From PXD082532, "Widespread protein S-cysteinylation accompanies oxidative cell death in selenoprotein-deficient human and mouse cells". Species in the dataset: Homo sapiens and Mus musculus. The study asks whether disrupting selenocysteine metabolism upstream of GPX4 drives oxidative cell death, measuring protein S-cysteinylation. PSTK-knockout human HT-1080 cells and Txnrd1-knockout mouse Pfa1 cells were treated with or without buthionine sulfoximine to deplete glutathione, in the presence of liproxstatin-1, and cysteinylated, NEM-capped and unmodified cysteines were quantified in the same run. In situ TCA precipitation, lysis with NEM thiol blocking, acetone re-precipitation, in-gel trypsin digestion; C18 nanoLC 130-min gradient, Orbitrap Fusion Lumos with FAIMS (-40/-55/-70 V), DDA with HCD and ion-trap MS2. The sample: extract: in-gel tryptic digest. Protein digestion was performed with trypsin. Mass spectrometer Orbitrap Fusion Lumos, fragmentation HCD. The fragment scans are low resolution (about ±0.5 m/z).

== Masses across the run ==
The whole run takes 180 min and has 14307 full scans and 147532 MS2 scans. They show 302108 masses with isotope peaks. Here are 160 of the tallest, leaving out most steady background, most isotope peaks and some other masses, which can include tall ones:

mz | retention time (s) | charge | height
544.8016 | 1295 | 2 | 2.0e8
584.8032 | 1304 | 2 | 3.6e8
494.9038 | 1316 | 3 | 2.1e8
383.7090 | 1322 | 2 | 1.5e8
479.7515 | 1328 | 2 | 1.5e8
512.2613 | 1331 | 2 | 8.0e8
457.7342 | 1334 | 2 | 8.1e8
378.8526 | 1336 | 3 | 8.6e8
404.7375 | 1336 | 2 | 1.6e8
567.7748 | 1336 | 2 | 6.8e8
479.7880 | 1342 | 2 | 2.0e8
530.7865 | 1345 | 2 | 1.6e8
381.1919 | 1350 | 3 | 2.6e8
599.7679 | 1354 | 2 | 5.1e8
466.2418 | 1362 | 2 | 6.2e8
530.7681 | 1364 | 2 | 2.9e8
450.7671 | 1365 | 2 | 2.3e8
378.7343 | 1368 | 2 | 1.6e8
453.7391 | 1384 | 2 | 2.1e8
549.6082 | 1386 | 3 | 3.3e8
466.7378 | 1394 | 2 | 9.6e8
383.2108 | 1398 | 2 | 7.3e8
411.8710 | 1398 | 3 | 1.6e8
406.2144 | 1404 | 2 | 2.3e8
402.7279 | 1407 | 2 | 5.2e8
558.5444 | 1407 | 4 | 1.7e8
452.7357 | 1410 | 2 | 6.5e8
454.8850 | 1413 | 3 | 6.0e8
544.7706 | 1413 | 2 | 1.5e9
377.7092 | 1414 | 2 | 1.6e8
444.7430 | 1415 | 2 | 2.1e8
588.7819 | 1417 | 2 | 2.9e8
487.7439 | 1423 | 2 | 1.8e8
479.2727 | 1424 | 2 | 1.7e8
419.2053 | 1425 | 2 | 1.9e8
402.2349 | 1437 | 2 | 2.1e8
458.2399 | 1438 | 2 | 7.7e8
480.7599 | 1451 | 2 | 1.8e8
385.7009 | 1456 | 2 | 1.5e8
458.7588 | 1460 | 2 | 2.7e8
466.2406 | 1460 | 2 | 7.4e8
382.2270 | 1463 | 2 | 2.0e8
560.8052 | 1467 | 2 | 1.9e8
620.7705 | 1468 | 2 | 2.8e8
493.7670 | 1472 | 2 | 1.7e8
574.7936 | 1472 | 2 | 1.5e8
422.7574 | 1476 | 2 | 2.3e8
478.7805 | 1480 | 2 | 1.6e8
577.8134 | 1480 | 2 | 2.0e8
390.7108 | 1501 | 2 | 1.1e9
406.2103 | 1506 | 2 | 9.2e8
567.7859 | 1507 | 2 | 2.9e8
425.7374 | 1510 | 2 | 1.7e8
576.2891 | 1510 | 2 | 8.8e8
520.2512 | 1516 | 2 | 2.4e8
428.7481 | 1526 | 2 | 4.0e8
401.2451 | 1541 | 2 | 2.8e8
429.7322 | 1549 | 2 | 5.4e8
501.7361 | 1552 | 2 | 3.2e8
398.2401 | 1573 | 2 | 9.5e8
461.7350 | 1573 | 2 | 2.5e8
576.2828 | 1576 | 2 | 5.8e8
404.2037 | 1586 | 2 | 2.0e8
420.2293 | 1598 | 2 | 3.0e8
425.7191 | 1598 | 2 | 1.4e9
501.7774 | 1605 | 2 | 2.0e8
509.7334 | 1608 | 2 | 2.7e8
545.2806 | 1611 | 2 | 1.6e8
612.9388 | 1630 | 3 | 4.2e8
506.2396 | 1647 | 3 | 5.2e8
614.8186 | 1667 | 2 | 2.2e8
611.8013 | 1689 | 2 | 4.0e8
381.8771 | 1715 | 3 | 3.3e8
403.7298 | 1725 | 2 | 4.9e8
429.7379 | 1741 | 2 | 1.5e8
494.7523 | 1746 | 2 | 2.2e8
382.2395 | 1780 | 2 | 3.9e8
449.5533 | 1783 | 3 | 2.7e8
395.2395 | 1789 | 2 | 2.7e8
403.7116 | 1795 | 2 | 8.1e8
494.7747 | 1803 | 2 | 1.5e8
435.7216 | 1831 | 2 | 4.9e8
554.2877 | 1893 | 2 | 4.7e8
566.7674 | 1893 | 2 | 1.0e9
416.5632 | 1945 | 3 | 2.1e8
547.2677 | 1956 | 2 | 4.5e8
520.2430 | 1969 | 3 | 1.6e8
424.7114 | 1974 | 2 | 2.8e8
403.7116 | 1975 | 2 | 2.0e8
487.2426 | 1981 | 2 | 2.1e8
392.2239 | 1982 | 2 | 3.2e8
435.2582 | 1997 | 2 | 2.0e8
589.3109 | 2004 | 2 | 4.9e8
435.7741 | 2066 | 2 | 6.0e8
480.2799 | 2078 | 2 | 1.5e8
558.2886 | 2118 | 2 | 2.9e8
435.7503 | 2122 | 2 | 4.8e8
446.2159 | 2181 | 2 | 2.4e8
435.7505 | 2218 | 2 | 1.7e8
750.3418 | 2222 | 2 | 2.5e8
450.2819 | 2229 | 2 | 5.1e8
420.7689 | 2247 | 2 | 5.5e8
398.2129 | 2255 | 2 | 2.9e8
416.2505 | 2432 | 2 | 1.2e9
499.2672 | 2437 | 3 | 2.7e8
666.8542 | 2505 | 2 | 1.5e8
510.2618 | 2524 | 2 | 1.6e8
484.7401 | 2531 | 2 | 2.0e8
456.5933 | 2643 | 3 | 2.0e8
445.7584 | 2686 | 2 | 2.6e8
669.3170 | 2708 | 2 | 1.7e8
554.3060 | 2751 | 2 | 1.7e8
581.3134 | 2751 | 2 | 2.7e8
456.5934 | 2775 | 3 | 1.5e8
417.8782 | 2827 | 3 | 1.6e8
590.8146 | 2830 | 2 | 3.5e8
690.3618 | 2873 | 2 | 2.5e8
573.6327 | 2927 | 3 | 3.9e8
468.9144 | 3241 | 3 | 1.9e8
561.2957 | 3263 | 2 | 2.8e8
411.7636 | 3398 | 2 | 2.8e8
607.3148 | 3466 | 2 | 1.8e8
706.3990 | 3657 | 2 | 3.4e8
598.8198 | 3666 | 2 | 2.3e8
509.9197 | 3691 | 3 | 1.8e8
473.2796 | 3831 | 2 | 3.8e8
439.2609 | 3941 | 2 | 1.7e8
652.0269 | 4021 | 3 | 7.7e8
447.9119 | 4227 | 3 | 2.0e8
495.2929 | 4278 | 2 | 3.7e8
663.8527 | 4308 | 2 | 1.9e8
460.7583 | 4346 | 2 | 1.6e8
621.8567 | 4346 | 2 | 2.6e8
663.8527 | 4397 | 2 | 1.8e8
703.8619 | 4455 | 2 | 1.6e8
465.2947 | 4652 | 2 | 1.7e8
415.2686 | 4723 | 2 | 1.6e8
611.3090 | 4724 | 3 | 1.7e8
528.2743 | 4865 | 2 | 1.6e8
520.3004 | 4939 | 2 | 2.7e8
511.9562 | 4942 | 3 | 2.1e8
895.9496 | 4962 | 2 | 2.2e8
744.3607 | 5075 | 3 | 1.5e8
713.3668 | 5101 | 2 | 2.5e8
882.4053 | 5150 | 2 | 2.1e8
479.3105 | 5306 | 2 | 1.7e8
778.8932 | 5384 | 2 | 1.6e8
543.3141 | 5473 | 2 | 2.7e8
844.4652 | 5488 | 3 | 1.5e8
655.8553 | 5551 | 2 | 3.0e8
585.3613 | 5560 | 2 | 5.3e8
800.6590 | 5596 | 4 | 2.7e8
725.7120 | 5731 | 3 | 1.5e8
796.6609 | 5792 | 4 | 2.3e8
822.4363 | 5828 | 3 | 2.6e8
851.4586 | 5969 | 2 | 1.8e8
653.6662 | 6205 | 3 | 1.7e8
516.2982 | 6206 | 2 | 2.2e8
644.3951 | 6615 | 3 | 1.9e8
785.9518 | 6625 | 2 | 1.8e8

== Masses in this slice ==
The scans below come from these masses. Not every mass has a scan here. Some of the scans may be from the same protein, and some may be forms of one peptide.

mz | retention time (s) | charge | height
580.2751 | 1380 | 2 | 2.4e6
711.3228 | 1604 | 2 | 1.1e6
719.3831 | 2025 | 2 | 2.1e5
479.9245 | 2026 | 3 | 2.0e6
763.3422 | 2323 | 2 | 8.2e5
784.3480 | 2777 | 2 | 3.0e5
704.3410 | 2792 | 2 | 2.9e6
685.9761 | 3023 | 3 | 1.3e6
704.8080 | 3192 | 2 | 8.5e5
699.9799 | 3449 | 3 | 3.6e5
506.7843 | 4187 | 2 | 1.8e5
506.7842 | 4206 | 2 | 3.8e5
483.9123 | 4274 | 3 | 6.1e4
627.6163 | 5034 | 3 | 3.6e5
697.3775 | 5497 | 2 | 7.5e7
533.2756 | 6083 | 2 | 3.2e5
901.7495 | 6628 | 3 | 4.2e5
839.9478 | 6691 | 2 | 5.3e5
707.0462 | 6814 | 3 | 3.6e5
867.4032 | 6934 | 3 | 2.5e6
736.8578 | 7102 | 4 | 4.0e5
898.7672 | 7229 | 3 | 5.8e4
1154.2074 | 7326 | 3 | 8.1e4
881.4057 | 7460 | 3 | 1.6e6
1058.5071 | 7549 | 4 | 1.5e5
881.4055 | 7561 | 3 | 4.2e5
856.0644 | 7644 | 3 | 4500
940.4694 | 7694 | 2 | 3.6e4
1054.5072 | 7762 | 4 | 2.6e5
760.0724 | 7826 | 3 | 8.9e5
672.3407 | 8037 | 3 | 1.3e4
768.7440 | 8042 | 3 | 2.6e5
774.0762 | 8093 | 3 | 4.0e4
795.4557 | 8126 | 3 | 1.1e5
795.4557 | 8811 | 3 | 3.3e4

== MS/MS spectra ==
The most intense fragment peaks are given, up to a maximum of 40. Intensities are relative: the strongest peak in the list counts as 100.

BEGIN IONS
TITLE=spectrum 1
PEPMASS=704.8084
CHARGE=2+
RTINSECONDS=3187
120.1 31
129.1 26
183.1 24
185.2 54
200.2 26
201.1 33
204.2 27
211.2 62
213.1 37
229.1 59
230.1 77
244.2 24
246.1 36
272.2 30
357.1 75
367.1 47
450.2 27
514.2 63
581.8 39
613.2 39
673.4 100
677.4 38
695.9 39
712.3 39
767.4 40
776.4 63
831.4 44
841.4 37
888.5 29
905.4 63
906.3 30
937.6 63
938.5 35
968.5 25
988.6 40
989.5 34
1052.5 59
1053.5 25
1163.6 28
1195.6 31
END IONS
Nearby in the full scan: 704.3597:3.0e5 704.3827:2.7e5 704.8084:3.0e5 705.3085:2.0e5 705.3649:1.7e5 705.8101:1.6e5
Top candidate: [Acetyl]-ADQFEYVM[Oxidation]YGK
Confidence in the match: 80%
Assignments: y2 = 204.2; y3 = 367.1; y4 = 514.2; y5 = 613.2; y6 = 776.4; y7 = 905.4; y8 = 1052.5; b2 = 229.1; b3 = 357.1; y1-H2O = 129.1; y7-NH3 = 888.5; y9-NH3 = 1163.6; b2-H2O = 211.2; a2 = 201.1; parent-H2O²⁺ = 695.9; imm. F = 120.1; y7 iso1 = 906.3; y8 iso1 = 1053.5

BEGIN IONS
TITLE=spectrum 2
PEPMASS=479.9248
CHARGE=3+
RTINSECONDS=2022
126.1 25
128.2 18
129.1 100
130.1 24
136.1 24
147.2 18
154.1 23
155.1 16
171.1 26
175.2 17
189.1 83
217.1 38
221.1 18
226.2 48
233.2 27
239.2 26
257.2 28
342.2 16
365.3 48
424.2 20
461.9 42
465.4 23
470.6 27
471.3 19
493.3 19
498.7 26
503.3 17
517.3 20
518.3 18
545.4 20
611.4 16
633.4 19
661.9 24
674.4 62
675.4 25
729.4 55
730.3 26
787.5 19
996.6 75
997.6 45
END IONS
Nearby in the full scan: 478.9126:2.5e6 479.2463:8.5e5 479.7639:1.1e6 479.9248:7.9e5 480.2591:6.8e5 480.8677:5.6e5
Top candidate: SEPKPGLPEDLQK
Confidence in the match: 99%
Assignments: y1 = 147.2; y4 = 503.3; y6 = 729.4; y6²⁺ = 365.3; y9 = 996.6; y9²⁺ = 498.7; y11²⁺ = 611.4; b2 = 217.1; y1-H2O = 129.1; y2-H2O = 257.2; b4-H2O = 424.2; a2 = 189.1; y6 iso1 = 730.3; y9 iso1 = 997.6

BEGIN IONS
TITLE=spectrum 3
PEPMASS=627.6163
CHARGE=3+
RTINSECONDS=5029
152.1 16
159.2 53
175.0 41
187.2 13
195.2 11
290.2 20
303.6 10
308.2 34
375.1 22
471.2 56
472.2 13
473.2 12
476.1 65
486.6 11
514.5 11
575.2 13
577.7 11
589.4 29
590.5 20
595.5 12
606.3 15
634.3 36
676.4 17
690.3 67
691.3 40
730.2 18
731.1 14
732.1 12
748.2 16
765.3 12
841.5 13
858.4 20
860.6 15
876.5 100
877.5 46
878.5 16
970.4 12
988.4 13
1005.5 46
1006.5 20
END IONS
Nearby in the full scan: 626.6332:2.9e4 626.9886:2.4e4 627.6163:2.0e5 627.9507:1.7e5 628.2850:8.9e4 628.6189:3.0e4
Top candidate: [Acetyl]-HQYYNQEWTLWDR
Confidence in the match: 85%
Assignments: y1 = 175.0; y2 = 290.2; y3 = 476.1; y4 = 589.4; y5 = 690.3; b2 = 308.2; b3 = 471.2; b4 = 634.3; b5 = 748.2; b5²⁺ = 375.1; b5-H2O = 730.2; a1 = 152.1; a4 = 606.3; b6-H2O or y6-H2O = 858.4; y6 or b6 = 876.5; b7-NH3 or y7-NH3 = 988.4; y7 or b7 = 1005.5; imm. W = 159.2; b3 iso1 = 472.2

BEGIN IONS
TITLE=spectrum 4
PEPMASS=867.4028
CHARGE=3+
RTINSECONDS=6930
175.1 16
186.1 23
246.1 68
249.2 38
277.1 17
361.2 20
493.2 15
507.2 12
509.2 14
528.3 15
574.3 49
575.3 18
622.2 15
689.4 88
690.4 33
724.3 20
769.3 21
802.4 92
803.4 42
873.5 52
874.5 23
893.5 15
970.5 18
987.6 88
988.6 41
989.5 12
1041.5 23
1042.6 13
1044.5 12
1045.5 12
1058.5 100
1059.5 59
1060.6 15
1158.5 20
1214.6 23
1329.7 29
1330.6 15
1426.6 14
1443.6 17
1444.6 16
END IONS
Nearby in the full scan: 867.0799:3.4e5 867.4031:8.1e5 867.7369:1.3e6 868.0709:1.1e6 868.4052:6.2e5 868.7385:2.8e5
Top candidate: IYDDDFFQNLDGVANALDNVDAR
Confidence in the match: 99%
Assignments: y1 = 175.1; y2 = 246.1; y3 = 361.2; y5 = 574.3; y6 = 689.4; y7 = 802.4; y8 = 873.5; y9 = 987.6; y10 = 1058.5; y12 = 1214.6; y13 = 1329.7; b2 = 277.1; b4 = 507.2; b5 = 622.2; b6 = 769.3; b8 = 1044.5; b9 = 1158.5; b12 = 1443.6; y9-NH3 = 970.5; y10-NH3 = 1041.5; b12-NH3 = 1426.6; a2 = 249.2; y5 iso1 = 575.3; y6 iso1 = 690.4; y7 iso1 = 803.4; y8 iso1 = 874.5; y9 iso1 = 988.6; y10-NH3 iso1 = 1042.6; y10 iso1 = 1059.5; y13 iso1 = 1330.6; b12 iso1 = 1444.6

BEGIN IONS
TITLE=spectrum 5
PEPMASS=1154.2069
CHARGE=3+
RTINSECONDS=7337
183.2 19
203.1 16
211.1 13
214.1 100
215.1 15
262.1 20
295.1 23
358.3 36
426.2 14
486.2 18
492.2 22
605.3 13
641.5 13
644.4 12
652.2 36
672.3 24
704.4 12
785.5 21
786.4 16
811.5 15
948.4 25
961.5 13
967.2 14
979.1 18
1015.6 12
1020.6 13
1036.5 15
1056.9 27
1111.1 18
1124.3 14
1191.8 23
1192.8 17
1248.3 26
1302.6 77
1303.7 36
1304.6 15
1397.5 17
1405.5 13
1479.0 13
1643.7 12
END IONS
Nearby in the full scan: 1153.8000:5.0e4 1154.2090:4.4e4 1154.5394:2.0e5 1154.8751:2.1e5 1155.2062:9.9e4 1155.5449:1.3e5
Top candidate: FM[Oxidation]PIM[Oxidation]QWLYFDALEC[Nethylmaleimide]LPEDKEVLTEDK
Confidence in the match: 99%
Assignments: y2 = 262.1; y4 = 492.2; y5 = 605.3; y6 = 704.4; y8 = 961.5; y11 = 1302.6; y13 = 1643.7; y16²⁺ = 979.1; y17²⁺ = 1036.5; y19²⁺ = 1191.8; y20²⁺ = 1248.3; y22²⁺ = 1405.5; y23²⁺ = 1479.0; b2 = 295.1; b5 = 652.2; b7-H2O = 948.4; y11 iso1 = 1303.7

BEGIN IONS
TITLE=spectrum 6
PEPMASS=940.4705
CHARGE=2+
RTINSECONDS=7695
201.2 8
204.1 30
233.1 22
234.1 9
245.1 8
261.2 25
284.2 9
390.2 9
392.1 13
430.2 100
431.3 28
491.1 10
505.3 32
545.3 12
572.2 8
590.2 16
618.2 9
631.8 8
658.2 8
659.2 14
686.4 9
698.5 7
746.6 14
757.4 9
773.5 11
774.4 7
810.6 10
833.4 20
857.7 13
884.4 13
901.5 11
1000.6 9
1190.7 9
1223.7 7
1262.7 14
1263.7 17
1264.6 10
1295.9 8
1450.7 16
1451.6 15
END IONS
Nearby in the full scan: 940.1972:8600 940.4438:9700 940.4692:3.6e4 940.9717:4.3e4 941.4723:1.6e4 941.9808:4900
Top candidate: LFEDIFDVKDIDPEGK
Confidence in the match: 99%
Assignments: y2 = 204.1; y4 = 430.2; y5 = 545.3; y6 = 658.2; y7 = 773.5; y8 = 901.5; y9 = 1000.6; y11 = 1262.7; y11²⁺ = 631.8; y14²⁺ = 810.6; b2 = 261.2; b3 = 390.2; b4 = 505.3; b5 = 618.2; b12 = 1450.7; a2 = 233.1; y8-NH3 or y15²⁺ = 884.4; y4 iso1 = 431.3; b12 iso1 = 1451.6

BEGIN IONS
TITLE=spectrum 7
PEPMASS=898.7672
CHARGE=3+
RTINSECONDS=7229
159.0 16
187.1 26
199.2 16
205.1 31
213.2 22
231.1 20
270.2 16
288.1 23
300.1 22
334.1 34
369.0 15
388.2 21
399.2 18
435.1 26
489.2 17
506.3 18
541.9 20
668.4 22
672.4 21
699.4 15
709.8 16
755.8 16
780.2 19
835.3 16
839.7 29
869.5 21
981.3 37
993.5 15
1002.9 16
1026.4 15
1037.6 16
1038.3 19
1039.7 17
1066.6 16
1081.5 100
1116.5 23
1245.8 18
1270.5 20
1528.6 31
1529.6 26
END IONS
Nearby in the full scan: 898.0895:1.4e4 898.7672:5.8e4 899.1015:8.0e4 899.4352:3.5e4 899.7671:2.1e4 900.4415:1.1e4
Top candidate: FGETVSIVFWTDTWRPESFFDK
Confidence in the match: 90%
Assignments: y7 = 869.5; y12 = 1528.6; y15²⁺ = 981.3; y16²⁺ = 1037.6; y17²⁺ = 1081.5; y20²⁺ = 1245.8; b2 = 205.1; b3 = 334.1; b4 = 435.1; b14²⁺ = 835.3; b17²⁺ = 1026.4; b2-H2O = 187.1; a5 = 506.3; imm. W = 159.0; y12 iso1 = 1529.6

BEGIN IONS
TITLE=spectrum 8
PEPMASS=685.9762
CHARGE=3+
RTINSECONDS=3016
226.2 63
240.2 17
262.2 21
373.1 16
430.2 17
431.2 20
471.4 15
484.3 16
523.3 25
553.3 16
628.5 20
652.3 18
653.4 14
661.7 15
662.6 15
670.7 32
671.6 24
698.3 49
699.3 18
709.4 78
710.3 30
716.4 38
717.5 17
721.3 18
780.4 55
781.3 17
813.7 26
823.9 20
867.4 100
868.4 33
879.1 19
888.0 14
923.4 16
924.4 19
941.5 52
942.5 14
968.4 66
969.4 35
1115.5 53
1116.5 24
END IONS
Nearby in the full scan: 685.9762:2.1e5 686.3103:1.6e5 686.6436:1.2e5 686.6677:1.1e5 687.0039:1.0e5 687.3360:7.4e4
Top candidate: EKEDDVPQFTSAGENFDK
Confidence in the match: 99%
Assignments: y2 = 262.2; y4 = 523.3; y5 = 652.3; y6 = 709.4; y7 = 780.4; y8 = 867.4; y9 = 968.4; y10 = 1115.5; y12²⁺ = 670.7; b6 = 716.4; b8 = 941.5; b8²⁺ = 471.4; b2-H2O = 240.2; b4-H2O = 484.3; b6-H2O = 698.3; b8-H2O = 923.4; b8-NH3 = 924.4; y6 iso1 = 710.3; b6 iso1 = 717.5; y7 iso1 = 781.3; y8 iso1 = 868.4; b8 iso1 = 942.5; y9 iso1 = 969.4; y10 iso1 = 1116.5

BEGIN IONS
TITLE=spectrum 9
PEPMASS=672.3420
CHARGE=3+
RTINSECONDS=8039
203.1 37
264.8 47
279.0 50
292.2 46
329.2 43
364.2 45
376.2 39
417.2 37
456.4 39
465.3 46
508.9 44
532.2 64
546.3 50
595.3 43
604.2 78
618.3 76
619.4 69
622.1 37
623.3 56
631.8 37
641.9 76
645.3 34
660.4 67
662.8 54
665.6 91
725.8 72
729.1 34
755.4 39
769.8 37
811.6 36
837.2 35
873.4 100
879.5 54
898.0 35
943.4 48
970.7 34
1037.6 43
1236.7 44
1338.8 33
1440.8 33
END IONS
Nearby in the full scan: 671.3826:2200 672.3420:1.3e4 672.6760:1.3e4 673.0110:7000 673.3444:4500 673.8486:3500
Top candidate: not identified

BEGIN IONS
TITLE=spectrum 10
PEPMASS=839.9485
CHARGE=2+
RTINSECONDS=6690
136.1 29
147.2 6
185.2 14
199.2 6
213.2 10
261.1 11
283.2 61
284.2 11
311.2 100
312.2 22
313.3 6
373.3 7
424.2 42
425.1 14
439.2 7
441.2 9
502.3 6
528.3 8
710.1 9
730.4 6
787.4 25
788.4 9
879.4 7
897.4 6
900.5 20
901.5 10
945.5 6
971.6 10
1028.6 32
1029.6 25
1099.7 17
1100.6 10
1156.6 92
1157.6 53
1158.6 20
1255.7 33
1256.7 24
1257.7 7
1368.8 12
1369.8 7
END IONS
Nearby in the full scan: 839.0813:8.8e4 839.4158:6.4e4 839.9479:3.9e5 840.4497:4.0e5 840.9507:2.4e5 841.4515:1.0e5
Top candidate: YFLVGAGAIGC[Nethylmaleimide]ELLK
Confidence in the match: 99%
Assignments: y1 = 147.2; y3 = 373.3; y4 = 502.3; y5 = 730.4; y6 = 787.4; y7 = 900.5; y8 = 971.6; y9 = 1028.6; y10 = 1099.7; y11 = 1156.6; y12 = 1255.7; y13 = 1368.8; b2 = 311.2; b3 = 424.2; a2 = 283.2; b3 iso1 = 425.1; y6 iso1 = 788.4; y7 iso1 = 901.5; y9 iso1 = 1029.6; y10 iso1 = 1100.6; y11 iso1 = 1157.6; y12 iso1 = 1256.7; y13 iso1 = 1369.8

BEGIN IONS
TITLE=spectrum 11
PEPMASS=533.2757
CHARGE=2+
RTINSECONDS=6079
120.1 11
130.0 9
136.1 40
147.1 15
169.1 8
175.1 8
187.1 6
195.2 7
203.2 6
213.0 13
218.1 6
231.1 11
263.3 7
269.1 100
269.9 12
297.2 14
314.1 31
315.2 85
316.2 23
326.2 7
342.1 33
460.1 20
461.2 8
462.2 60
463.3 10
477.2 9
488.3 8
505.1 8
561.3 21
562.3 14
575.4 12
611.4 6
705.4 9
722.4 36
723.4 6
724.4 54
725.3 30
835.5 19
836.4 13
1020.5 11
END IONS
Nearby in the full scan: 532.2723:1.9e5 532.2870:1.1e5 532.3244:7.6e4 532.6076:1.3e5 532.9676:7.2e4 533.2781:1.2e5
Top candidate: C[Nethylmaleimide]LYVFPAK
Confidence in the match: 99%
Assignments: y1 = 147.1; y2 = 218.1; y3 = 315.2; y4 = 462.2; y5 = 561.3; y6 = 724.4; b2 = 342.1; b3 = 505.1; y1-NH3 = 130.0; y3-H2O = 297.2; a2 = 314.1; a3 = 477.2; imm. F = 120.1; imm. Y = 136.1; y4 iso1 = 463.3; y6 iso1 = 725.3

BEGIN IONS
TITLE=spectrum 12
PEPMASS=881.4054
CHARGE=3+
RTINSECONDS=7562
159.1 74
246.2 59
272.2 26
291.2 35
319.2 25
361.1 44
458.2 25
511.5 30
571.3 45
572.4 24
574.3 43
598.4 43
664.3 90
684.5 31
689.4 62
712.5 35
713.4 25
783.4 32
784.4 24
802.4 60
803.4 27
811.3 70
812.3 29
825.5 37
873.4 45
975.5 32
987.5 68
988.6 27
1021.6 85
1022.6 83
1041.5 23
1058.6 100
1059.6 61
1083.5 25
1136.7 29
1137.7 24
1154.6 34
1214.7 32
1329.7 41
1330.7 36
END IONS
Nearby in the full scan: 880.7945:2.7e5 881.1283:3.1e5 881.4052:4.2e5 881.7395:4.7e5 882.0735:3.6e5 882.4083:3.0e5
Relative to scan 4, this peptide measures about 42.01 Da heavier. The peaks in common include scan 4's y5, y6, y7, y8, y9, y10, y12 and y13. Shifted by that mass: that scan's b2 to 319.2, b5 to 664.3, b6 to 811.3.
Top candidate: [Acetyl]-IYDDDFFQNLDGVANALDNVDAR
Confidence in the match: 70%
Assignments: y2 = 246.2; y3 = 361.1; y5 = 574.3; y6 = 689.4; y7 = 802.4; y8 = 873.4; y9 = 987.5; y10 = 1058.6; y12 = 1214.7; y13 = 1329.7; b2 = 319.2; b5 = 664.3; b6 = 811.3; y10-NH3 = 1041.5; a2 = 291.2; b19-H2O²⁺ or b19-NH3²⁺ = 1083.5; y7 iso1 = 803.4; b6 iso1 = 812.3; y9 iso1 = 988.6; y10 iso1 = 1059.6; y13 iso1 = 1330.7

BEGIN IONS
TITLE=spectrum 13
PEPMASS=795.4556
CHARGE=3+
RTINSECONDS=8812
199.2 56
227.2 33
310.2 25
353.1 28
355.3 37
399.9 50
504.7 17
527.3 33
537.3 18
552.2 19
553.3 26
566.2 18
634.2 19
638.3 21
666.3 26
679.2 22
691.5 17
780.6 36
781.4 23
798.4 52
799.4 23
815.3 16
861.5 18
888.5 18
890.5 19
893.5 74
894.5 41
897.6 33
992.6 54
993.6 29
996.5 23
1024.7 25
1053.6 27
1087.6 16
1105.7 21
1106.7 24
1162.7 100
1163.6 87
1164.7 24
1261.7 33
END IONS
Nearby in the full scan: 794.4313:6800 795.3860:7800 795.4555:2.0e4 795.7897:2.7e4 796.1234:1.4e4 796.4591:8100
Top candidate: IIPAIATTTAAVVGLVC[Nethylmaleimide]LELYK
Confidence in the match: 90%
Assignments: y2 = 310.2; y4 = 552.2; y6 = 893.5; y7 = 992.6; y8 = 1105.7; y9 = 1162.7; y10 = 1261.7; b2 = 227.2; b11 = 1024.7; y8-H2O = 1087.6; a2 = 199.2; y8²⁺ or b12-H2O²⁺ = 553.3; y6 iso1 = 894.5; y7 iso1 = 993.6; y9 iso1 = 1163.6

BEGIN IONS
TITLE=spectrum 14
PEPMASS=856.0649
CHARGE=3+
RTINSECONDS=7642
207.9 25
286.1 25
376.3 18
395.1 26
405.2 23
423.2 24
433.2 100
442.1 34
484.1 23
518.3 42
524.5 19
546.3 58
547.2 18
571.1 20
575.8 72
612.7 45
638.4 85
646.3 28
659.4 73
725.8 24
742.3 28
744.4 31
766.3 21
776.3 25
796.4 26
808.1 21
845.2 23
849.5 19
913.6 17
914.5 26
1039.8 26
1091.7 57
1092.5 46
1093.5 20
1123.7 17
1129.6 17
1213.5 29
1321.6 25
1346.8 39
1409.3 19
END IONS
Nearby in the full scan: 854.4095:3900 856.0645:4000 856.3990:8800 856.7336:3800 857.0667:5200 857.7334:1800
Top candidate: C[Nethylmaleimide]GFLLWC[Nethylmaleimide]M[Oxidation]APSPSNGAELLYK
Confidence in the match: 90%
Assignments: y10 = 1091.7; y12²⁺ = 638.4; y13 = 1346.8; b2 = 286.1; b3 = 433.2; b5 = 659.4; b9²⁺ = 646.3; a3 = 405.2; y3 or b6²⁺ = 423.2; a4 or y4-H2O = 518.3; b4 or y10²⁺ = 546.3; y10 iso1 = 1092.5

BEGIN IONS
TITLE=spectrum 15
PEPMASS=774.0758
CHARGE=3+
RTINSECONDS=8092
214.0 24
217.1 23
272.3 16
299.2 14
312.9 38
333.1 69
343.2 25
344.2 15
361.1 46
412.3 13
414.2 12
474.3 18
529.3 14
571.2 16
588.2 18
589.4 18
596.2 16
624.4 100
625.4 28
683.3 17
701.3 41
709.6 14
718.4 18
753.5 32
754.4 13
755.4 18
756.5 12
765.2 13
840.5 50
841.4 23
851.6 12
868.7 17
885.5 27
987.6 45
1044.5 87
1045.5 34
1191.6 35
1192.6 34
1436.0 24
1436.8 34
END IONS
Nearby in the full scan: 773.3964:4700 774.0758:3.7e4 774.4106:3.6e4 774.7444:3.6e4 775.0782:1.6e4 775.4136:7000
Top candidate: [Acetyl]-NGFLNLALPFFGFSEPLAAPR
Confidence in the match: 90%
Assignments: y2 = 272.3; y3 = 343.2; y4 = 414.2; y6 = 624.4; y6²⁺ = 312.9; y7 = 753.5; y8 = 840.5; y9 = 987.6; y10 = 1044.5; y11 = 1191.6; y11²⁺ = 596.2; y13²⁺ = 718.4; b2 = 214.0; b3 = 361.1; b4 = 474.3; b5 = 588.2; b6 = 701.3; b8 = 885.5; y13-H2O²⁺ = 709.6; b5-NH3 = 571.2; b6-H2O = 683.3; b7-NH3 = 755.4; a3 = 333.1; y6 iso1 = 625.4; y8 iso1 = 841.4; y10 iso1 = 1045.5

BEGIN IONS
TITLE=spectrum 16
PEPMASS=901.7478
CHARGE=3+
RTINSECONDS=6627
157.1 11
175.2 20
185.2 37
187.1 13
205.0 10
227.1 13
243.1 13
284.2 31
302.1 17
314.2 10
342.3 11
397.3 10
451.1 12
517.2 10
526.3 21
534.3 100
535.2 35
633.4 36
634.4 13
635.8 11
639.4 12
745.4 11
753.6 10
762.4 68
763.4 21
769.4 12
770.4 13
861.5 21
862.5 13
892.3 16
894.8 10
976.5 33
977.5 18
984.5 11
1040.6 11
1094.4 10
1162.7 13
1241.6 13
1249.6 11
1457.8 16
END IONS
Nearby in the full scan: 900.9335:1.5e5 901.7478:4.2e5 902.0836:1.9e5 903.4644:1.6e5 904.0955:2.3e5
Top candidate: ALVLELC[Nethylmaleimide]C[Nethylmaleimide]NDESGEDVEVPYVR as its M+1 isotope
Confidence in the match: 90%
Next best: ALVLELC[Nethylmaleimide]C[Nethylmaleimide]N[Deamidated]DESGEDVEVPYVR (5%)
Assignments (best match): y1 = 175.2; y4 = 534.3; y5 = 633.4; y6 = 762.4; y7 = 861.5; y8 = 976.5; y10 = 1162.7; y11 = 1249.6; b2 = 185.2; b3 = 284.2; b4 = 397.3; b5 = 526.3; b6 = 639.4; y4-NH3 = 517.2; y6-NH3 = 745.4; a2 or y1-H2O = 157.1; y4 iso1 = 535.2; y5 iso1 = 634.4; y6 iso1 = 763.4; y7 iso1 = 862.5; y8 iso1 = 977.5

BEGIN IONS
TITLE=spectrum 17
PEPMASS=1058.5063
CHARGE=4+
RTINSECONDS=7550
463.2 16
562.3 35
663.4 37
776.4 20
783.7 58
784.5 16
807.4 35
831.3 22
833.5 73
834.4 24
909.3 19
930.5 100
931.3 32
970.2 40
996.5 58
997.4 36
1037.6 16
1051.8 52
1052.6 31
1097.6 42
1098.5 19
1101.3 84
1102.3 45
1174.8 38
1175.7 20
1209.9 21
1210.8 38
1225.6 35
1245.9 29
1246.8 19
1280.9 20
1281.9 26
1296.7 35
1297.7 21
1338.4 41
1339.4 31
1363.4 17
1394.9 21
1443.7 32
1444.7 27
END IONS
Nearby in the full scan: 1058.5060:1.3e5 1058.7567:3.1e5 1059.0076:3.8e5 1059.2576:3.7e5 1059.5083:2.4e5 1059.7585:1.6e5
Top candidate: C[Nethylmaleimide]PHPLTFDVNNPLHLDYVM[Oxidation]AAANLFAQTYGLTGSQDR
Confidence in the match: 99%
Assignments: y5 = 562.3; y6 = 663.4; y7 = 776.4; y8 = 833.5; y9 = 996.5; y10 = 1097.6; y11 = 1225.6; y12 = 1296.7; y13 = 1443.7; b3 = 463.2; b16²⁺ = 970.2; b17²⁺ = 1051.8; b18²⁺ = 1101.3; b19²⁺ = 1174.8; b19³⁺ = 783.7; b20²⁺ = 1209.9; b20³⁺ = 807.4; b21²⁺ = 1245.9; b23²⁺ = 1338.4; b24²⁺ = 1394.9; b24³⁺ = 930.5; y8 iso1 = 834.4; y9 iso1 = 997.4; y10 iso1 = 1098.5; y12 iso1 = 1297.7; y13 iso1 = 1444.7

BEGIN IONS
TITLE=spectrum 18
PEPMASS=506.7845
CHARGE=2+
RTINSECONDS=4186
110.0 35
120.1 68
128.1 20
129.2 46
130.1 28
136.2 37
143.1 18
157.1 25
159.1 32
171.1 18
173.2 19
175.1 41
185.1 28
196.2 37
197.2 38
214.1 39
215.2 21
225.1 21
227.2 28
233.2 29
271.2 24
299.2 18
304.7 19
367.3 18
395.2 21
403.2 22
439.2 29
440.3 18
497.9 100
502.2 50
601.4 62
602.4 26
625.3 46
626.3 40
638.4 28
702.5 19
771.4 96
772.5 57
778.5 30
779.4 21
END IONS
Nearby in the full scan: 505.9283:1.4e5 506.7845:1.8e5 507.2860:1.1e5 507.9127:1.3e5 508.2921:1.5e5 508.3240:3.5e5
Top candidate: QLGLVVC[Nethylmaleimide]R
Confidence in the match: 99%
Assignments: y1 = 175.1; y2 = 403.2; y3 = 502.2; y4 = 601.4; y6 = 771.4; b3 = 299.2; y1-H2O = 157.1; b2-NH3 = 225.1; b4-NH3 = 395.2; a2 = 214.1; a3 = 271.2; parent-H2O²⁺ = 497.9; y4 iso1 = 602.4; y6 iso1 = 772.5

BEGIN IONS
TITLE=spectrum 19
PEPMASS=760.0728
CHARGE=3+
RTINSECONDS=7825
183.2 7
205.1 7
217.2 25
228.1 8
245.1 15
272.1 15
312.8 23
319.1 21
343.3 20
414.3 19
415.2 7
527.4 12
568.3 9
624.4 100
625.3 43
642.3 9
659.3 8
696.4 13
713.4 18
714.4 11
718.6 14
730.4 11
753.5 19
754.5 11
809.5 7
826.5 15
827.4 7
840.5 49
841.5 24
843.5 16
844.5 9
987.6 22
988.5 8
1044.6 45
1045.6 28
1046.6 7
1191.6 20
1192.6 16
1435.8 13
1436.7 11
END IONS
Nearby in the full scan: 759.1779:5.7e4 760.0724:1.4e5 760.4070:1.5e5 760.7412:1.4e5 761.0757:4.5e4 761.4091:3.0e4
Relative to scan 15, this peptide measures about 42.01 Da lighter. The peaks in common include scan 15's y6, y6²⁺, y7, y8, y9, y10, y11 and y13²⁺. Shifted by that mass: scan 15's b3 to 319.1, b6 to 659.3, b8 to 843.5.
Top candidate: NGFLNLALPFFGFSEPLAAPR
Confidence in the match: 99%
Assignments: y2 = 272.1; y3 = 343.3; y4 = 414.3; y5 = 527.4; y6 = 624.4; y6²⁺ = 312.8; y7 = 753.5; y8 = 840.5; y9 = 987.6; y10 = 1044.6; y11 = 1191.6; y13 = 1435.8; y13²⁺ = 718.6; b3 = 319.1; b6 = 659.3; b7 = 730.4; b8 = 843.5; b6-NH3 = 642.3; b7-NH3 = 713.4; b8-NH3 = 826.5; y6 iso1 = 625.3; y7 iso1 = 754.5; b8-NH3 iso1 = 827.4; y8 iso1 = 841.5; b8 iso1 = 844.5; y9 iso1 = 988.5; y10 iso1 = 1045.6; y11 iso1 = 1192.6; y13 iso1 = 1436.7

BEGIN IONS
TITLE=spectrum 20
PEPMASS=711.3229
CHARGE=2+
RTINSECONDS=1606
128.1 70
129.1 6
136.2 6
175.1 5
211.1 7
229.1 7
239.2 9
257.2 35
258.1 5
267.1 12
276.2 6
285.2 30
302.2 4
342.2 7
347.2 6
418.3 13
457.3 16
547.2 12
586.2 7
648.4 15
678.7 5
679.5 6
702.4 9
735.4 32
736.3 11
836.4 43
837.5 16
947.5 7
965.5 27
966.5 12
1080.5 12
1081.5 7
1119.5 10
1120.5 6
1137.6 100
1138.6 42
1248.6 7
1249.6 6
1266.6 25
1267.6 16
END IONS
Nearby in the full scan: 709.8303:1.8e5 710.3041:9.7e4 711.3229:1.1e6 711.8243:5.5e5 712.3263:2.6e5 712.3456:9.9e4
Top candidate: [Acetyl]-IEGDETSTEAATR
Confidence in the match: 80%
Assignments: y1 = 175.1; y2 = 276.2; y3 = 347.2; y4 = 418.3; y5 = 547.2; y6 = 648.4; y7 = 735.4; y8 = 836.4; y9 = 965.5; y10 = 1080.5; y11 = 1137.6; y12 = 1266.6; b2 = 285.2; b3 = 342.2; b4 = 457.3; b5 = 586.2; y9-H2O = 947.5; y11-H2O = 1119.5; y12-H2O = 1248.6; b2-H2O = 267.1; a1 = 128.1; a2 = 257.2; parent-H2O²⁺ = 702.4; y7 iso1 = 736.3; y8 iso1 = 837.5; y9 iso1 = 966.5; y10 iso1 = 1081.5; y11 iso1 = 1138.6; y12 iso1 = 1267.6

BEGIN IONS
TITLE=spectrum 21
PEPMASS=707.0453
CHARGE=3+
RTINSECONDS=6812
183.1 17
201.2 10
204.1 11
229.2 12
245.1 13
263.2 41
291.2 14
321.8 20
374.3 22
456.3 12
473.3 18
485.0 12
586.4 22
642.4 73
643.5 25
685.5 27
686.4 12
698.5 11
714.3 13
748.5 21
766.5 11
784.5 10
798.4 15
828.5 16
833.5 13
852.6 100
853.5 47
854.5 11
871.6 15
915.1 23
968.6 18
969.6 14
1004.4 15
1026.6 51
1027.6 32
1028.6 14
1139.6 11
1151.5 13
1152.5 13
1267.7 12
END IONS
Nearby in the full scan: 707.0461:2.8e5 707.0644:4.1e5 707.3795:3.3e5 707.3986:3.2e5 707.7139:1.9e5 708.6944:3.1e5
Top candidate: [Acetyl]-TFYGLHQDFPSVVLVGLGK
Confidence in the match: 75%
Assignments: y2 = 204.1; y4 = 374.3; y5 = 473.3; y6 = 586.4; y7 = 685.5; y8 = 784.5; y9 = 871.6; y10 = 968.6; y10²⁺ = 485.0; y14²⁺ = 748.5; y16²⁺ = 833.5; y17²⁺ = 915.1; b2 = 291.2; b8 = 1004.4; b9 = 1151.5; y5-NH3 = 456.3; y8-H2O = 766.5; a2 = 263.2; y7 iso1 = 686.4; y10 iso1 = 969.6

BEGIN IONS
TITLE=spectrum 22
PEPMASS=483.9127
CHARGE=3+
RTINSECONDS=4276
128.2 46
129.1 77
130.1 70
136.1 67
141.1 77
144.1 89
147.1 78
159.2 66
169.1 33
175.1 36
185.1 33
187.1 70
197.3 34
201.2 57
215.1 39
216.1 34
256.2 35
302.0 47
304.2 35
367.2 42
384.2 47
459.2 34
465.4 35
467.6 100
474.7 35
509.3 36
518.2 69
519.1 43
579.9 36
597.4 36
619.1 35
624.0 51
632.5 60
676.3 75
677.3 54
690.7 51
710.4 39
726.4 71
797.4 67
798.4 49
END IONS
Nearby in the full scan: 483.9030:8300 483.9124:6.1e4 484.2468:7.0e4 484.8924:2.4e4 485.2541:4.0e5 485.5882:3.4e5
Top candidate: AN[Deamidated]DLTHSLSSYLK
Confidence in the match: 98%
Assignments: y1 = 147.1; y5 = 597.4; y6 = 710.4; y7 = 797.4; y8²⁺ = 467.6; y9²⁺ = 518.2; y11²⁺ = 632.5; b3 = 302.0; y1-H2O = 129.1; imm. Y = 136.1

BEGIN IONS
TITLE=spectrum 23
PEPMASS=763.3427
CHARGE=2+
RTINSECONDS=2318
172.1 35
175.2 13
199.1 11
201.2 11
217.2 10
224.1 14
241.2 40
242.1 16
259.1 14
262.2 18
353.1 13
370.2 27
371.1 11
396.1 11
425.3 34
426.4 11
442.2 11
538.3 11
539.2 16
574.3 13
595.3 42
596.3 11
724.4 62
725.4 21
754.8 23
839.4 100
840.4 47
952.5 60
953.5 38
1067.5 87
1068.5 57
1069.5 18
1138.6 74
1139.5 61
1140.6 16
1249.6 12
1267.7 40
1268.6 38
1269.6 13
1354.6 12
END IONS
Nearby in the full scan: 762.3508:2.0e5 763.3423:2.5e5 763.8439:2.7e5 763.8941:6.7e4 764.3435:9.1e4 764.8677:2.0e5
Top candidate: NGSEADIDEGLYSR
Confidence in the match: 99%
Assignments: y1 = 175.2; y2 = 262.2; y3 = 425.3; y4 = 538.3; y5 = 595.3; y6 = 724.4; y7 = 839.4; y8 = 952.5; y9 = 1067.5; y10 = 1138.6; y11 = 1267.7; y12 = 1354.6; b2 = 172.1; b3 = 259.1; b6 = 574.3; y11-H2O = 1249.6; b3-H2O = 241.2; b4-H2O = 370.2; b5-NH3 = 442.2; y3 iso1 = 426.4; y5 iso1 = 596.3; y6 iso1 = 725.4; y7 iso1 = 840.4; y8 iso1 = 953.5; y9 iso1 = 1068.5; y10 iso1 = 1139.5; y11 iso1 = 1268.6

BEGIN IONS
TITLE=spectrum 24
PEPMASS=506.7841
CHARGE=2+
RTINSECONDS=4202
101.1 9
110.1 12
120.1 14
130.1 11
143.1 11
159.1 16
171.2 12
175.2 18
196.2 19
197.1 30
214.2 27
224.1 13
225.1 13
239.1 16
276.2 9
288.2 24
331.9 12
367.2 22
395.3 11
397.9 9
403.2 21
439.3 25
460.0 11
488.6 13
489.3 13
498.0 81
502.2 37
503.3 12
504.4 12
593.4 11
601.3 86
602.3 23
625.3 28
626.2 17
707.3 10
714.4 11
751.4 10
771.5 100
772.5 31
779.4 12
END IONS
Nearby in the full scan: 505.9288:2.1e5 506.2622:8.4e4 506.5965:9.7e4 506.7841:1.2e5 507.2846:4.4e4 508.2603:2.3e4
Same precursor as scan 18 and at about the same time. Recurring here: scan 18's y1, y2, y3, y4 and y6.
Top candidate: QLGLVVC[Nethylmaleimide]R
Confidence in the match: 99%
Assignments: y1 = 175.2; y2 = 403.2; y3 = 502.2; y4 = 601.3; y5 = 714.4; y6 = 771.5; b2-H2O = 224.1; b2-NH3 = 225.1; b4-NH3 = 395.3; b6-NH3 = 593.4; a1 = 101.1; a2 = 214.2; parent-H2O²⁺ = 498.0; y3 iso1 = 503.3; y4 iso1 = 602.3; y6 iso1 = 772.5

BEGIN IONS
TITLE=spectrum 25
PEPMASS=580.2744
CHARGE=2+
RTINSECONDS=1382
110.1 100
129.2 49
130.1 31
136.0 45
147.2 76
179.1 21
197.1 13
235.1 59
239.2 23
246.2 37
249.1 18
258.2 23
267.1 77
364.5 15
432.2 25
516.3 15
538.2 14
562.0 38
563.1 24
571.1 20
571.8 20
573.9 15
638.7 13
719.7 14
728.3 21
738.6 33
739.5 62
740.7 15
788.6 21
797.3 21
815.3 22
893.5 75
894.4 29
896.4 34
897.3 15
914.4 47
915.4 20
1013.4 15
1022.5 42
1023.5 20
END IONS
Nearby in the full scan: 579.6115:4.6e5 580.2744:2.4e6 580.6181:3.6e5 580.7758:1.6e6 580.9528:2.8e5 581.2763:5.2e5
Top candidate: HESQMDSVVK
Confidence in the match: 99%
Assignments: y1 = 147.2; y2 = 246.2; y4 = 432.2; y8 = 893.5; y9 = 1022.5; b2 = 267.1; b6 = 728.3; b7 = 815.3; b8 = 914.4; b9 = 1013.4; y1-H2O = 129.2; b2-H2O = 249.1; b7-H2O = 797.3; b8-H2O = 896.4; a2 = 239.2; parent-H2O²⁺ = 571.1; y8 iso1 = 894.4; b8 iso1 = 915.4; y9 iso1 = 1023.5

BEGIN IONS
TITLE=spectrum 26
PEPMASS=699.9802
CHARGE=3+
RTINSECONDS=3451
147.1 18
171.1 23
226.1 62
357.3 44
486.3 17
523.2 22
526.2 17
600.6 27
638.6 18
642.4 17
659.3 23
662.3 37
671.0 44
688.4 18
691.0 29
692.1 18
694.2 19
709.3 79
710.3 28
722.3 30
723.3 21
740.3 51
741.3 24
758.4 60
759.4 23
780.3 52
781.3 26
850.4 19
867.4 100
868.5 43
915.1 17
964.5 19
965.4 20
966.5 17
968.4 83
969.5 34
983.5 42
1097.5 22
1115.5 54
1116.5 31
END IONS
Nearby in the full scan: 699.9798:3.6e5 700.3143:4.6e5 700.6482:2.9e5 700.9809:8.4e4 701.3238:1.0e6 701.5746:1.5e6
Against scan 8, this peptide measures about 42.01 Da heavier. Shared peaks include scan 8's y4, y6, y7, y8, y9, y10 and y12²⁺. Moved by the same mass: that scan's b6 to 758.4, b8 to 983.5.
Top candidate: [Acetyl]-EKEDDVPQFTSAGENFDK
Confidence in the match: 80%
Next best: EK[Acetyl]EDDVPQFTSAGENFDK (5%)
Assignments (best match): y1 = 147.1; y4 = 523.2; y6 = 709.3; y7 = 780.3; y8 = 867.4; y9 = 968.4; y10 = 1115.5; y12²⁺ = 671.0; b5 = 659.3; b6 = 758.4; b8 = 983.5; y8-NH3 = 850.4; y10-H2O = 1097.5; b4-H2O = 526.2; b6-H2O = 740.3; b8-H2O = 965.4; parent-H2O³⁺ = 694.2; y6 iso1 = 710.3; b6 iso1 = 759.4; y7 iso1 = 781.3; y8 iso1 = 868.5; y9 iso1 = 969.5; y10 iso1 = 1116.5

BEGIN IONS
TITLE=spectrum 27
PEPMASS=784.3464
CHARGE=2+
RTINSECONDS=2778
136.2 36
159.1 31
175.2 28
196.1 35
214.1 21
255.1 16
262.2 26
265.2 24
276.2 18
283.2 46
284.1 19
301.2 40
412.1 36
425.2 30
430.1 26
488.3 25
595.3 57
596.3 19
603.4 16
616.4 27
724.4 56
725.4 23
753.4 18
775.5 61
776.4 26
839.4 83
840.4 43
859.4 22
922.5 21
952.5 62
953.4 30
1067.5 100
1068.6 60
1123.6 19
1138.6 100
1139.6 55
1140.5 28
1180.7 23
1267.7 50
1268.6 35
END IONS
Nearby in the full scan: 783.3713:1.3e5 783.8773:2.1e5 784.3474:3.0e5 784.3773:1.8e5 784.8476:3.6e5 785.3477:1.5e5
Compared with scan 23, this peptide measures about 42.01 Da heavier. Shared peaks include scan 23's y3, y5, y6, y7, y8, y9, y10 and y11. Shifted by that mass: scan 23's b2 to 214.1, b3 to 301.2, b6 to 616.4.
Top candidate: [Acetyl]-NGSEADIDEGLYSR
Confidence in the match: 85%
Assignments: y1 = 175.2; y2 = 262.2; y3 = 425.2; y5 = 595.3; y6 = 724.4; y7 = 839.4; y8 = 952.5; y9 = 1067.5; y10 = 1138.6; y11 = 1267.7; b2 = 214.1; b3 = 301.2; b4 = 430.1; b6 = 616.4; b2-H2O = 196.1; b3-H2O = 283.2; b4-H2O = 412.1; parent-H2O²⁺ = 775.5; imm. Y = 136.2; y5 iso1 = 596.3; y6 iso1 = 725.4; y7 iso1 = 840.4; y8 iso1 = 953.4; y9 iso1 = 1068.6; y10 iso1 = 1139.6; y11 iso1 = 1268.6

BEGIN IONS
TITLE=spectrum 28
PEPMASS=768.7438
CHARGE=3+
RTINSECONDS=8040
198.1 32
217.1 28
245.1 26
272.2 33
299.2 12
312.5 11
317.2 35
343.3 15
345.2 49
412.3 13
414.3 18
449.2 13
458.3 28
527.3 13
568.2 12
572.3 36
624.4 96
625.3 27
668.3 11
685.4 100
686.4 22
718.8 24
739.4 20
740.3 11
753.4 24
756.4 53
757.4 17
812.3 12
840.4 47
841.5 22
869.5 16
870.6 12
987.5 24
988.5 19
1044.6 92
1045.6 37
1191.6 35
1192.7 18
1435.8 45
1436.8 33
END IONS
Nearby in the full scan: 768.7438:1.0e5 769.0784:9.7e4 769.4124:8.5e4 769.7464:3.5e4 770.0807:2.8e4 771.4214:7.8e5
Compared with scan 19, this peptide measures about 26.01 Da heavier. Shared peaks include scan 19's y6, y7, y8, y9, y10, y11, y13 and y13²⁺. Moved by the same mass: scan 19's b3 to 345.2, b6 to 685.4, b7 to 756.4, b8 to 869.5.
Top candidate: [Delta:H(2)C(2)]-NGFLNLALPFFGFSEPLAAPR
Confidence in the match: 85%
Assignments: y2 = 272.2; y4 = 414.3; y5 = 527.3; y6 = 624.4; y7 = 753.4; y8 = 840.4; y9 = 987.5; y10 = 1044.6; y11 = 1191.6; y13 = 1435.8; y13²⁺ = 718.8; b2 = 198.1; b3 = 345.2; b4 = 458.3; b5 = 572.3; b6 = 685.4; b7 = 756.4; b8 = 869.5; b6-NH3 = 668.3; b7-NH3 = 739.4; a3 = 317.2; y3 or b6²⁺ = 343.3; y6 iso1 = 625.3; b6 iso1 = 686.4; b7-NH3 iso1 = 740.3; b7 iso1 = 757.4; y8 iso1 = 841.5; y9 iso1 = 988.5; y10 iso1 = 1045.6; y11 iso1 = 1192.7; y13 iso1 = 1436.8

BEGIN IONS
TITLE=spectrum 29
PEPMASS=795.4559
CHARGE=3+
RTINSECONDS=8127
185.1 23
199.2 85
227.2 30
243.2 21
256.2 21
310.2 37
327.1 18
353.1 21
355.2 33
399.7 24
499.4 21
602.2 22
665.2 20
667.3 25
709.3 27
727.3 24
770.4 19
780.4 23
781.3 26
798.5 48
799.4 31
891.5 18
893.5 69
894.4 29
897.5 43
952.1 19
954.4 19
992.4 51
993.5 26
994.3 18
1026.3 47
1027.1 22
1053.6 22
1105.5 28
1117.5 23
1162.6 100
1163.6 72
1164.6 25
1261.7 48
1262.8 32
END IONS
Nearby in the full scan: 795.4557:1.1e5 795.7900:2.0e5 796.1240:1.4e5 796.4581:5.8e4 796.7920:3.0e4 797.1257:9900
Same precursor as scan 13, but 11 min earlier. Shared peaks include that scan's b2, y2, y6, y7, y8, y9 and y10.
Top candidate: IIPAIATTTAAVVGLVC[Nethylmaleimide]LELYK
Confidence in the match: 90%
Assignments: y2 = 310.2; y6 = 893.5; y7 = 992.4; y8 = 1105.5; y9 = 1162.6; y10 = 1261.7; b2 = 227.2; b8 = 781.3; a2 = 199.2; y6 iso1 = 894.4; y7 iso1 = 993.5; y9 iso1 = 1163.6; y10 iso1 = 1262.8

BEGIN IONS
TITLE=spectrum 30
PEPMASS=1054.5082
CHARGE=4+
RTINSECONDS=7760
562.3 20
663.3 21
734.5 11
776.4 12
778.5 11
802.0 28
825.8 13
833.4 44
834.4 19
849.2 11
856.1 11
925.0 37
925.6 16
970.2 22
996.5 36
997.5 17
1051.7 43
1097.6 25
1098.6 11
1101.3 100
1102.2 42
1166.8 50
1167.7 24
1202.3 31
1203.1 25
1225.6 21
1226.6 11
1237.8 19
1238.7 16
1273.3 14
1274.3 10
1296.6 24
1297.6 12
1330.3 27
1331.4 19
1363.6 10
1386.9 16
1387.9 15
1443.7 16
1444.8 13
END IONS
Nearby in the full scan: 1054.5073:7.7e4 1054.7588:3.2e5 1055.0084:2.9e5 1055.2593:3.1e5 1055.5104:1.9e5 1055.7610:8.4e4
Compared with scan 17, this peptide measures about 15.99 Da lighter. Shared peaks include scan 17's y6, y7, y8, y9, y10, y11, y12 and y13. Shifted by that mass, divided by the ion's charge: scan 17's b19²⁺ to 1166.8, b20²⁺ to 1202.3, b20³⁺ to 802.0, b23²⁺ to 1330.3, b24²⁺ to 1386.9.
Top candidate: C[Nethylmaleimide]PHPLTFDVNNPLHLDYVMAAANLFAQTYGLTGSQDR
Confidence in the match: 99%
Assignments: y5 = 562.3; y6 = 663.3; y7 = 776.4; y8 = 833.4; y9 = 996.5; y10 = 1097.6; y11 = 1225.6; y12 = 1296.6; y13 = 1443.7; b11 = 1363.6; b14²⁺ = 856.1; b16²⁺ = 970.2; b17²⁺ = 1051.7; b18²⁺ = 1101.3; b18³⁺ = 734.5; b19²⁺ = 1166.8; b20²⁺ = 1202.3; b20³⁺ = 802.0; b22²⁺ = 1273.3; b22³⁺ = 849.2; b23²⁺ = 1330.3; b24²⁺ = 1386.9; b24³⁺ = 925.0; b21²⁺ or b33³⁺ = 1237.8; y8 iso1 = 834.4; y9 iso1 = 997.5; y10 iso1 = 1098.6; y11 iso1 = 1226.6; y12 iso1 = 1297.6; y13 iso1 = 1444.8

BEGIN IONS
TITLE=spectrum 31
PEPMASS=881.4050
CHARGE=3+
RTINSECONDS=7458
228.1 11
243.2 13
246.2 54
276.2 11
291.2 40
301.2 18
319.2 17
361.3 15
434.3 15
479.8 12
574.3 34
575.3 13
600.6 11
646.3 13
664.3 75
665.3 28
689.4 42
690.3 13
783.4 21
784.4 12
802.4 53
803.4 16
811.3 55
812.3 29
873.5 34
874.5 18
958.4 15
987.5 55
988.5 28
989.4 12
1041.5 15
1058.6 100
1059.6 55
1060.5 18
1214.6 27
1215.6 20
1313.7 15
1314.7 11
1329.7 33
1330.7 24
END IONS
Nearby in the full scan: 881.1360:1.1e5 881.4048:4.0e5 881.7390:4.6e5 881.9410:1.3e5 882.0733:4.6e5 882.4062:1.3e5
Relative to scan 4, the neutral mass is about 42.01 Da heavier. Shared peaks include scan 4's y5, y6, y7, y8, y9, y10, y12 and y13. Shifted by that mass: scan 4's b2 to 319.2, b5 to 664.3, b6 to 811.3.
Top candidate: [Acetyl]-IYDDDFFQNLDGVANALDNVDAR
Confidence in the match: 85%
Assignments: y2 = 246.2; y3 = 361.3; y5 = 574.3; y6 = 689.4; y7 = 802.4; y8 = 873.5; y9 = 987.5; y10 = 1058.6; y12 = 1214.6; y13 = 1329.7; b2 = 319.2; b3 = 434.3; b5 = 664.3; b6 = 811.3; b7 = 958.4; b7²⁺ = 479.8; b10 = 1313.7; y2-H2O = 228.1; y10-NH3 = 1041.5; b2-H2O = 301.2; b5-H2O = 646.3; a2 = 291.2; a6 = 783.4; y5 iso1 = 575.3; y6 iso1 = 690.3; y7 iso1 = 803.4; b6 iso1 = 812.3; y8 iso1 = 874.5; y9 iso1 = 988.5; y10 iso1 = 1059.6; y12 iso1 = 1215.6; b10 iso1 = 1314.7; y13 iso1 = 1330.7

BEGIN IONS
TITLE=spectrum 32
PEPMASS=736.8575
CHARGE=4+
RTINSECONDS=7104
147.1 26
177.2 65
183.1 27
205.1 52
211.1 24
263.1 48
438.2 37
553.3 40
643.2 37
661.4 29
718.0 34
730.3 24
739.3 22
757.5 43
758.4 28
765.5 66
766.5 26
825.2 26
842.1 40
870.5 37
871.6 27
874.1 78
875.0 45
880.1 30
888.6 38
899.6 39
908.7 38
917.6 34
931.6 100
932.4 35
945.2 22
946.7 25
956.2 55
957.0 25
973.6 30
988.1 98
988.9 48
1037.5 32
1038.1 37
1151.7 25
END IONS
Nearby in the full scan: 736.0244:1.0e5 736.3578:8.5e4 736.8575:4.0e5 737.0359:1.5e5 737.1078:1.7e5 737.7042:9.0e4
Top candidate: GFDPLLNLVLDGTIEYM[Oxidation]RDPDDQYK as its M+1 isotope
Confidence in the match: 95%
Assignments: y1 = 147.1; y3 = 438.2; y4 = 553.3; y6 = 765.5; y14²⁺ = 874.1; y15²⁺ = 931.6; y16²⁺ = 988.1; y17²⁺ = 1037.5; b2 = 205.1; b7 = 757.5; b8 = 870.5; a2 = 177.2; y6 iso1 = 766.5

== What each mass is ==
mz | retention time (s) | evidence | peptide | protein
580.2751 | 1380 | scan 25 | HESQMDSVVK | REEP5
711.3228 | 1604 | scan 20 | [Acetyl]-IEGDETSTEAATR (uncertain) | POLR2H, if the peptide is right
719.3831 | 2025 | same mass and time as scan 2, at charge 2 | SEPKPGLPEDLQK | CMSS1
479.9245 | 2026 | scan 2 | SEPKPGLPEDLQK | CMSS1
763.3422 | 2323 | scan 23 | NGSEADIDEGLYSR | UBA1
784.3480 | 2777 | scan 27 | [Acetyl]-NGSEADIDEGLYSR | UBA1
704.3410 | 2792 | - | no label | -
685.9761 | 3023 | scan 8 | EKEDDVPQFTSAGENFDK | LAP3
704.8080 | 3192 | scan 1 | [Acetyl]-ADQFEYVM[Oxidation]YGK (uncertain) | POLR2H, if the peptide is right
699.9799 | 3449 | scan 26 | [Acetyl]-EKEDDVPQFTSAGENFDK (site uncertain) | LAP3
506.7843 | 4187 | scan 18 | QLGLVVC[Nethylmaleimide]R | LSM7
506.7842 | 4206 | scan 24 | QLGLVVC[Nethylmaleimide]R | LSM7
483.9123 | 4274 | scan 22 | AN[Deamidated]DLTHSLSSYLK | CMSS1
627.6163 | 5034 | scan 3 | [Acetyl]-HQYYNQEWTLWDR | UBA1
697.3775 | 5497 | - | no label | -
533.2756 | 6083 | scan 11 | C[Nethylmaleimide]LYVFPAK | UBE2O
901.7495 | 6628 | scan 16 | ALVLELC[Nethylmaleimide]C[Nethylmaleimide]NDESGEDVEVPYVR as its M+1 isotope | UBA1
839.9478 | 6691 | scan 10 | YFLVGAGAIGC[Nethylmaleimide]ELLK | UBA1 (or a close relative)
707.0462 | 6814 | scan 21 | [Acetyl]-TFYGLHQDFPSVVLVGLGK (uncertain) | LAP3, if the peptide is right
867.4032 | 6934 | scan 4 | IYDDDFFQNLDGVANALDNVDAR | UBA1
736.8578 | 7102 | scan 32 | GFDPLLNLVLDGTIEYM[Oxidation]RDPDDQYK as its M+1 isotope | LSM7
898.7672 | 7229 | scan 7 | FGETVSIVFWTDTWRPESFFDK | DPH5
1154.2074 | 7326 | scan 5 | FM[Oxidation]PIM[Oxidation]QWLYFDALEC[Nethylmaleimide]LPEDKEVLTEDK | UBA1
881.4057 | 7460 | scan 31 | [Acetyl]-IYDDDFFQNLDGVANALDNVDAR | UBA1
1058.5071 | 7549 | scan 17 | C[Nethylmaleimide]PHPLTFDVNNPLHLDYVM[Oxidation]AAANLFAQTYGLTGSQDR | UBA1
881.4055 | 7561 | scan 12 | [Acetyl]-IYDDDFFQNLDGVANALDNVDAR (uncertain) | UBA1, if the peptide is right
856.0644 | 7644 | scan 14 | C[Nethylmaleimide]GFLLWC[Nethylmaleimide]M[Oxidation]APSPSNGAELLYK | REEP5
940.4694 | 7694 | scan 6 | LFEDIFDVKDIDPEGK | POLR2H
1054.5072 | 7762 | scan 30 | C[Nethylmaleimide]PHPLTFDVNNPLHLDYVMAAANLFAQTYGLTGSQDR | UBA1
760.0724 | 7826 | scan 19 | NGFLNLALPFFGFSEPLAAPR | UBA1
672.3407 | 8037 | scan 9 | no label | -
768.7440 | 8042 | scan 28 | [Delta:H(2)C(2)]-NGFLNLALPFFGFSEPLAAPR | UBA1
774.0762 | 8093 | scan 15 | [Acetyl]-NGFLNLALPFFGFSEPLAAPR | UBA1
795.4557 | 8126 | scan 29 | IIPAIATTTAAVVGLVC[Nethylmaleimide]LELYK | UBA1
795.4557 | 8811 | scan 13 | IIPAIATTTAAVVGLVC[Nethylmaleimide]LELYK | UBA1

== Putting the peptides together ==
- Scans 2 and 22: 2 peptides of Protein CMSS1 (CMSS1, Q9BQ75, Homo sapiens). These scans cover residues 85-97 and 125-137 of its 279 residues.
- Scans 3, 4, 5, 10, 13, 15, 16, 17, 19, 23, 27, 28, 29, 30 and 31: 9 peptides of Ubiquitin-like modifier-activating enzyme 1 (UBA1, P22314, Homo sapiens). These scans cover residues 44-57, 417-443, 471-485, 559-581, 748-784, 890-911, 924-957 and 1033-1054 of its 1058 residues. 1 of the peptides could also come from a close relative. Scan 12 may belong here too.
- Scans 14 and 25: 2 peptides of Receptor expression-enhancing protein 5 (REEP5, Q00765, Homo sapiens). These scans cover residues 118-138 and 148-157 of its 189 residues.
- Scans 18, 24 and 32: 2 peptides of U6 snRNA-associated Sm-like protein LSm7 (LSM7, Q9UK45, Homo sapiens). These scans cover residues 39-63 and 70-77 of its 103 residues.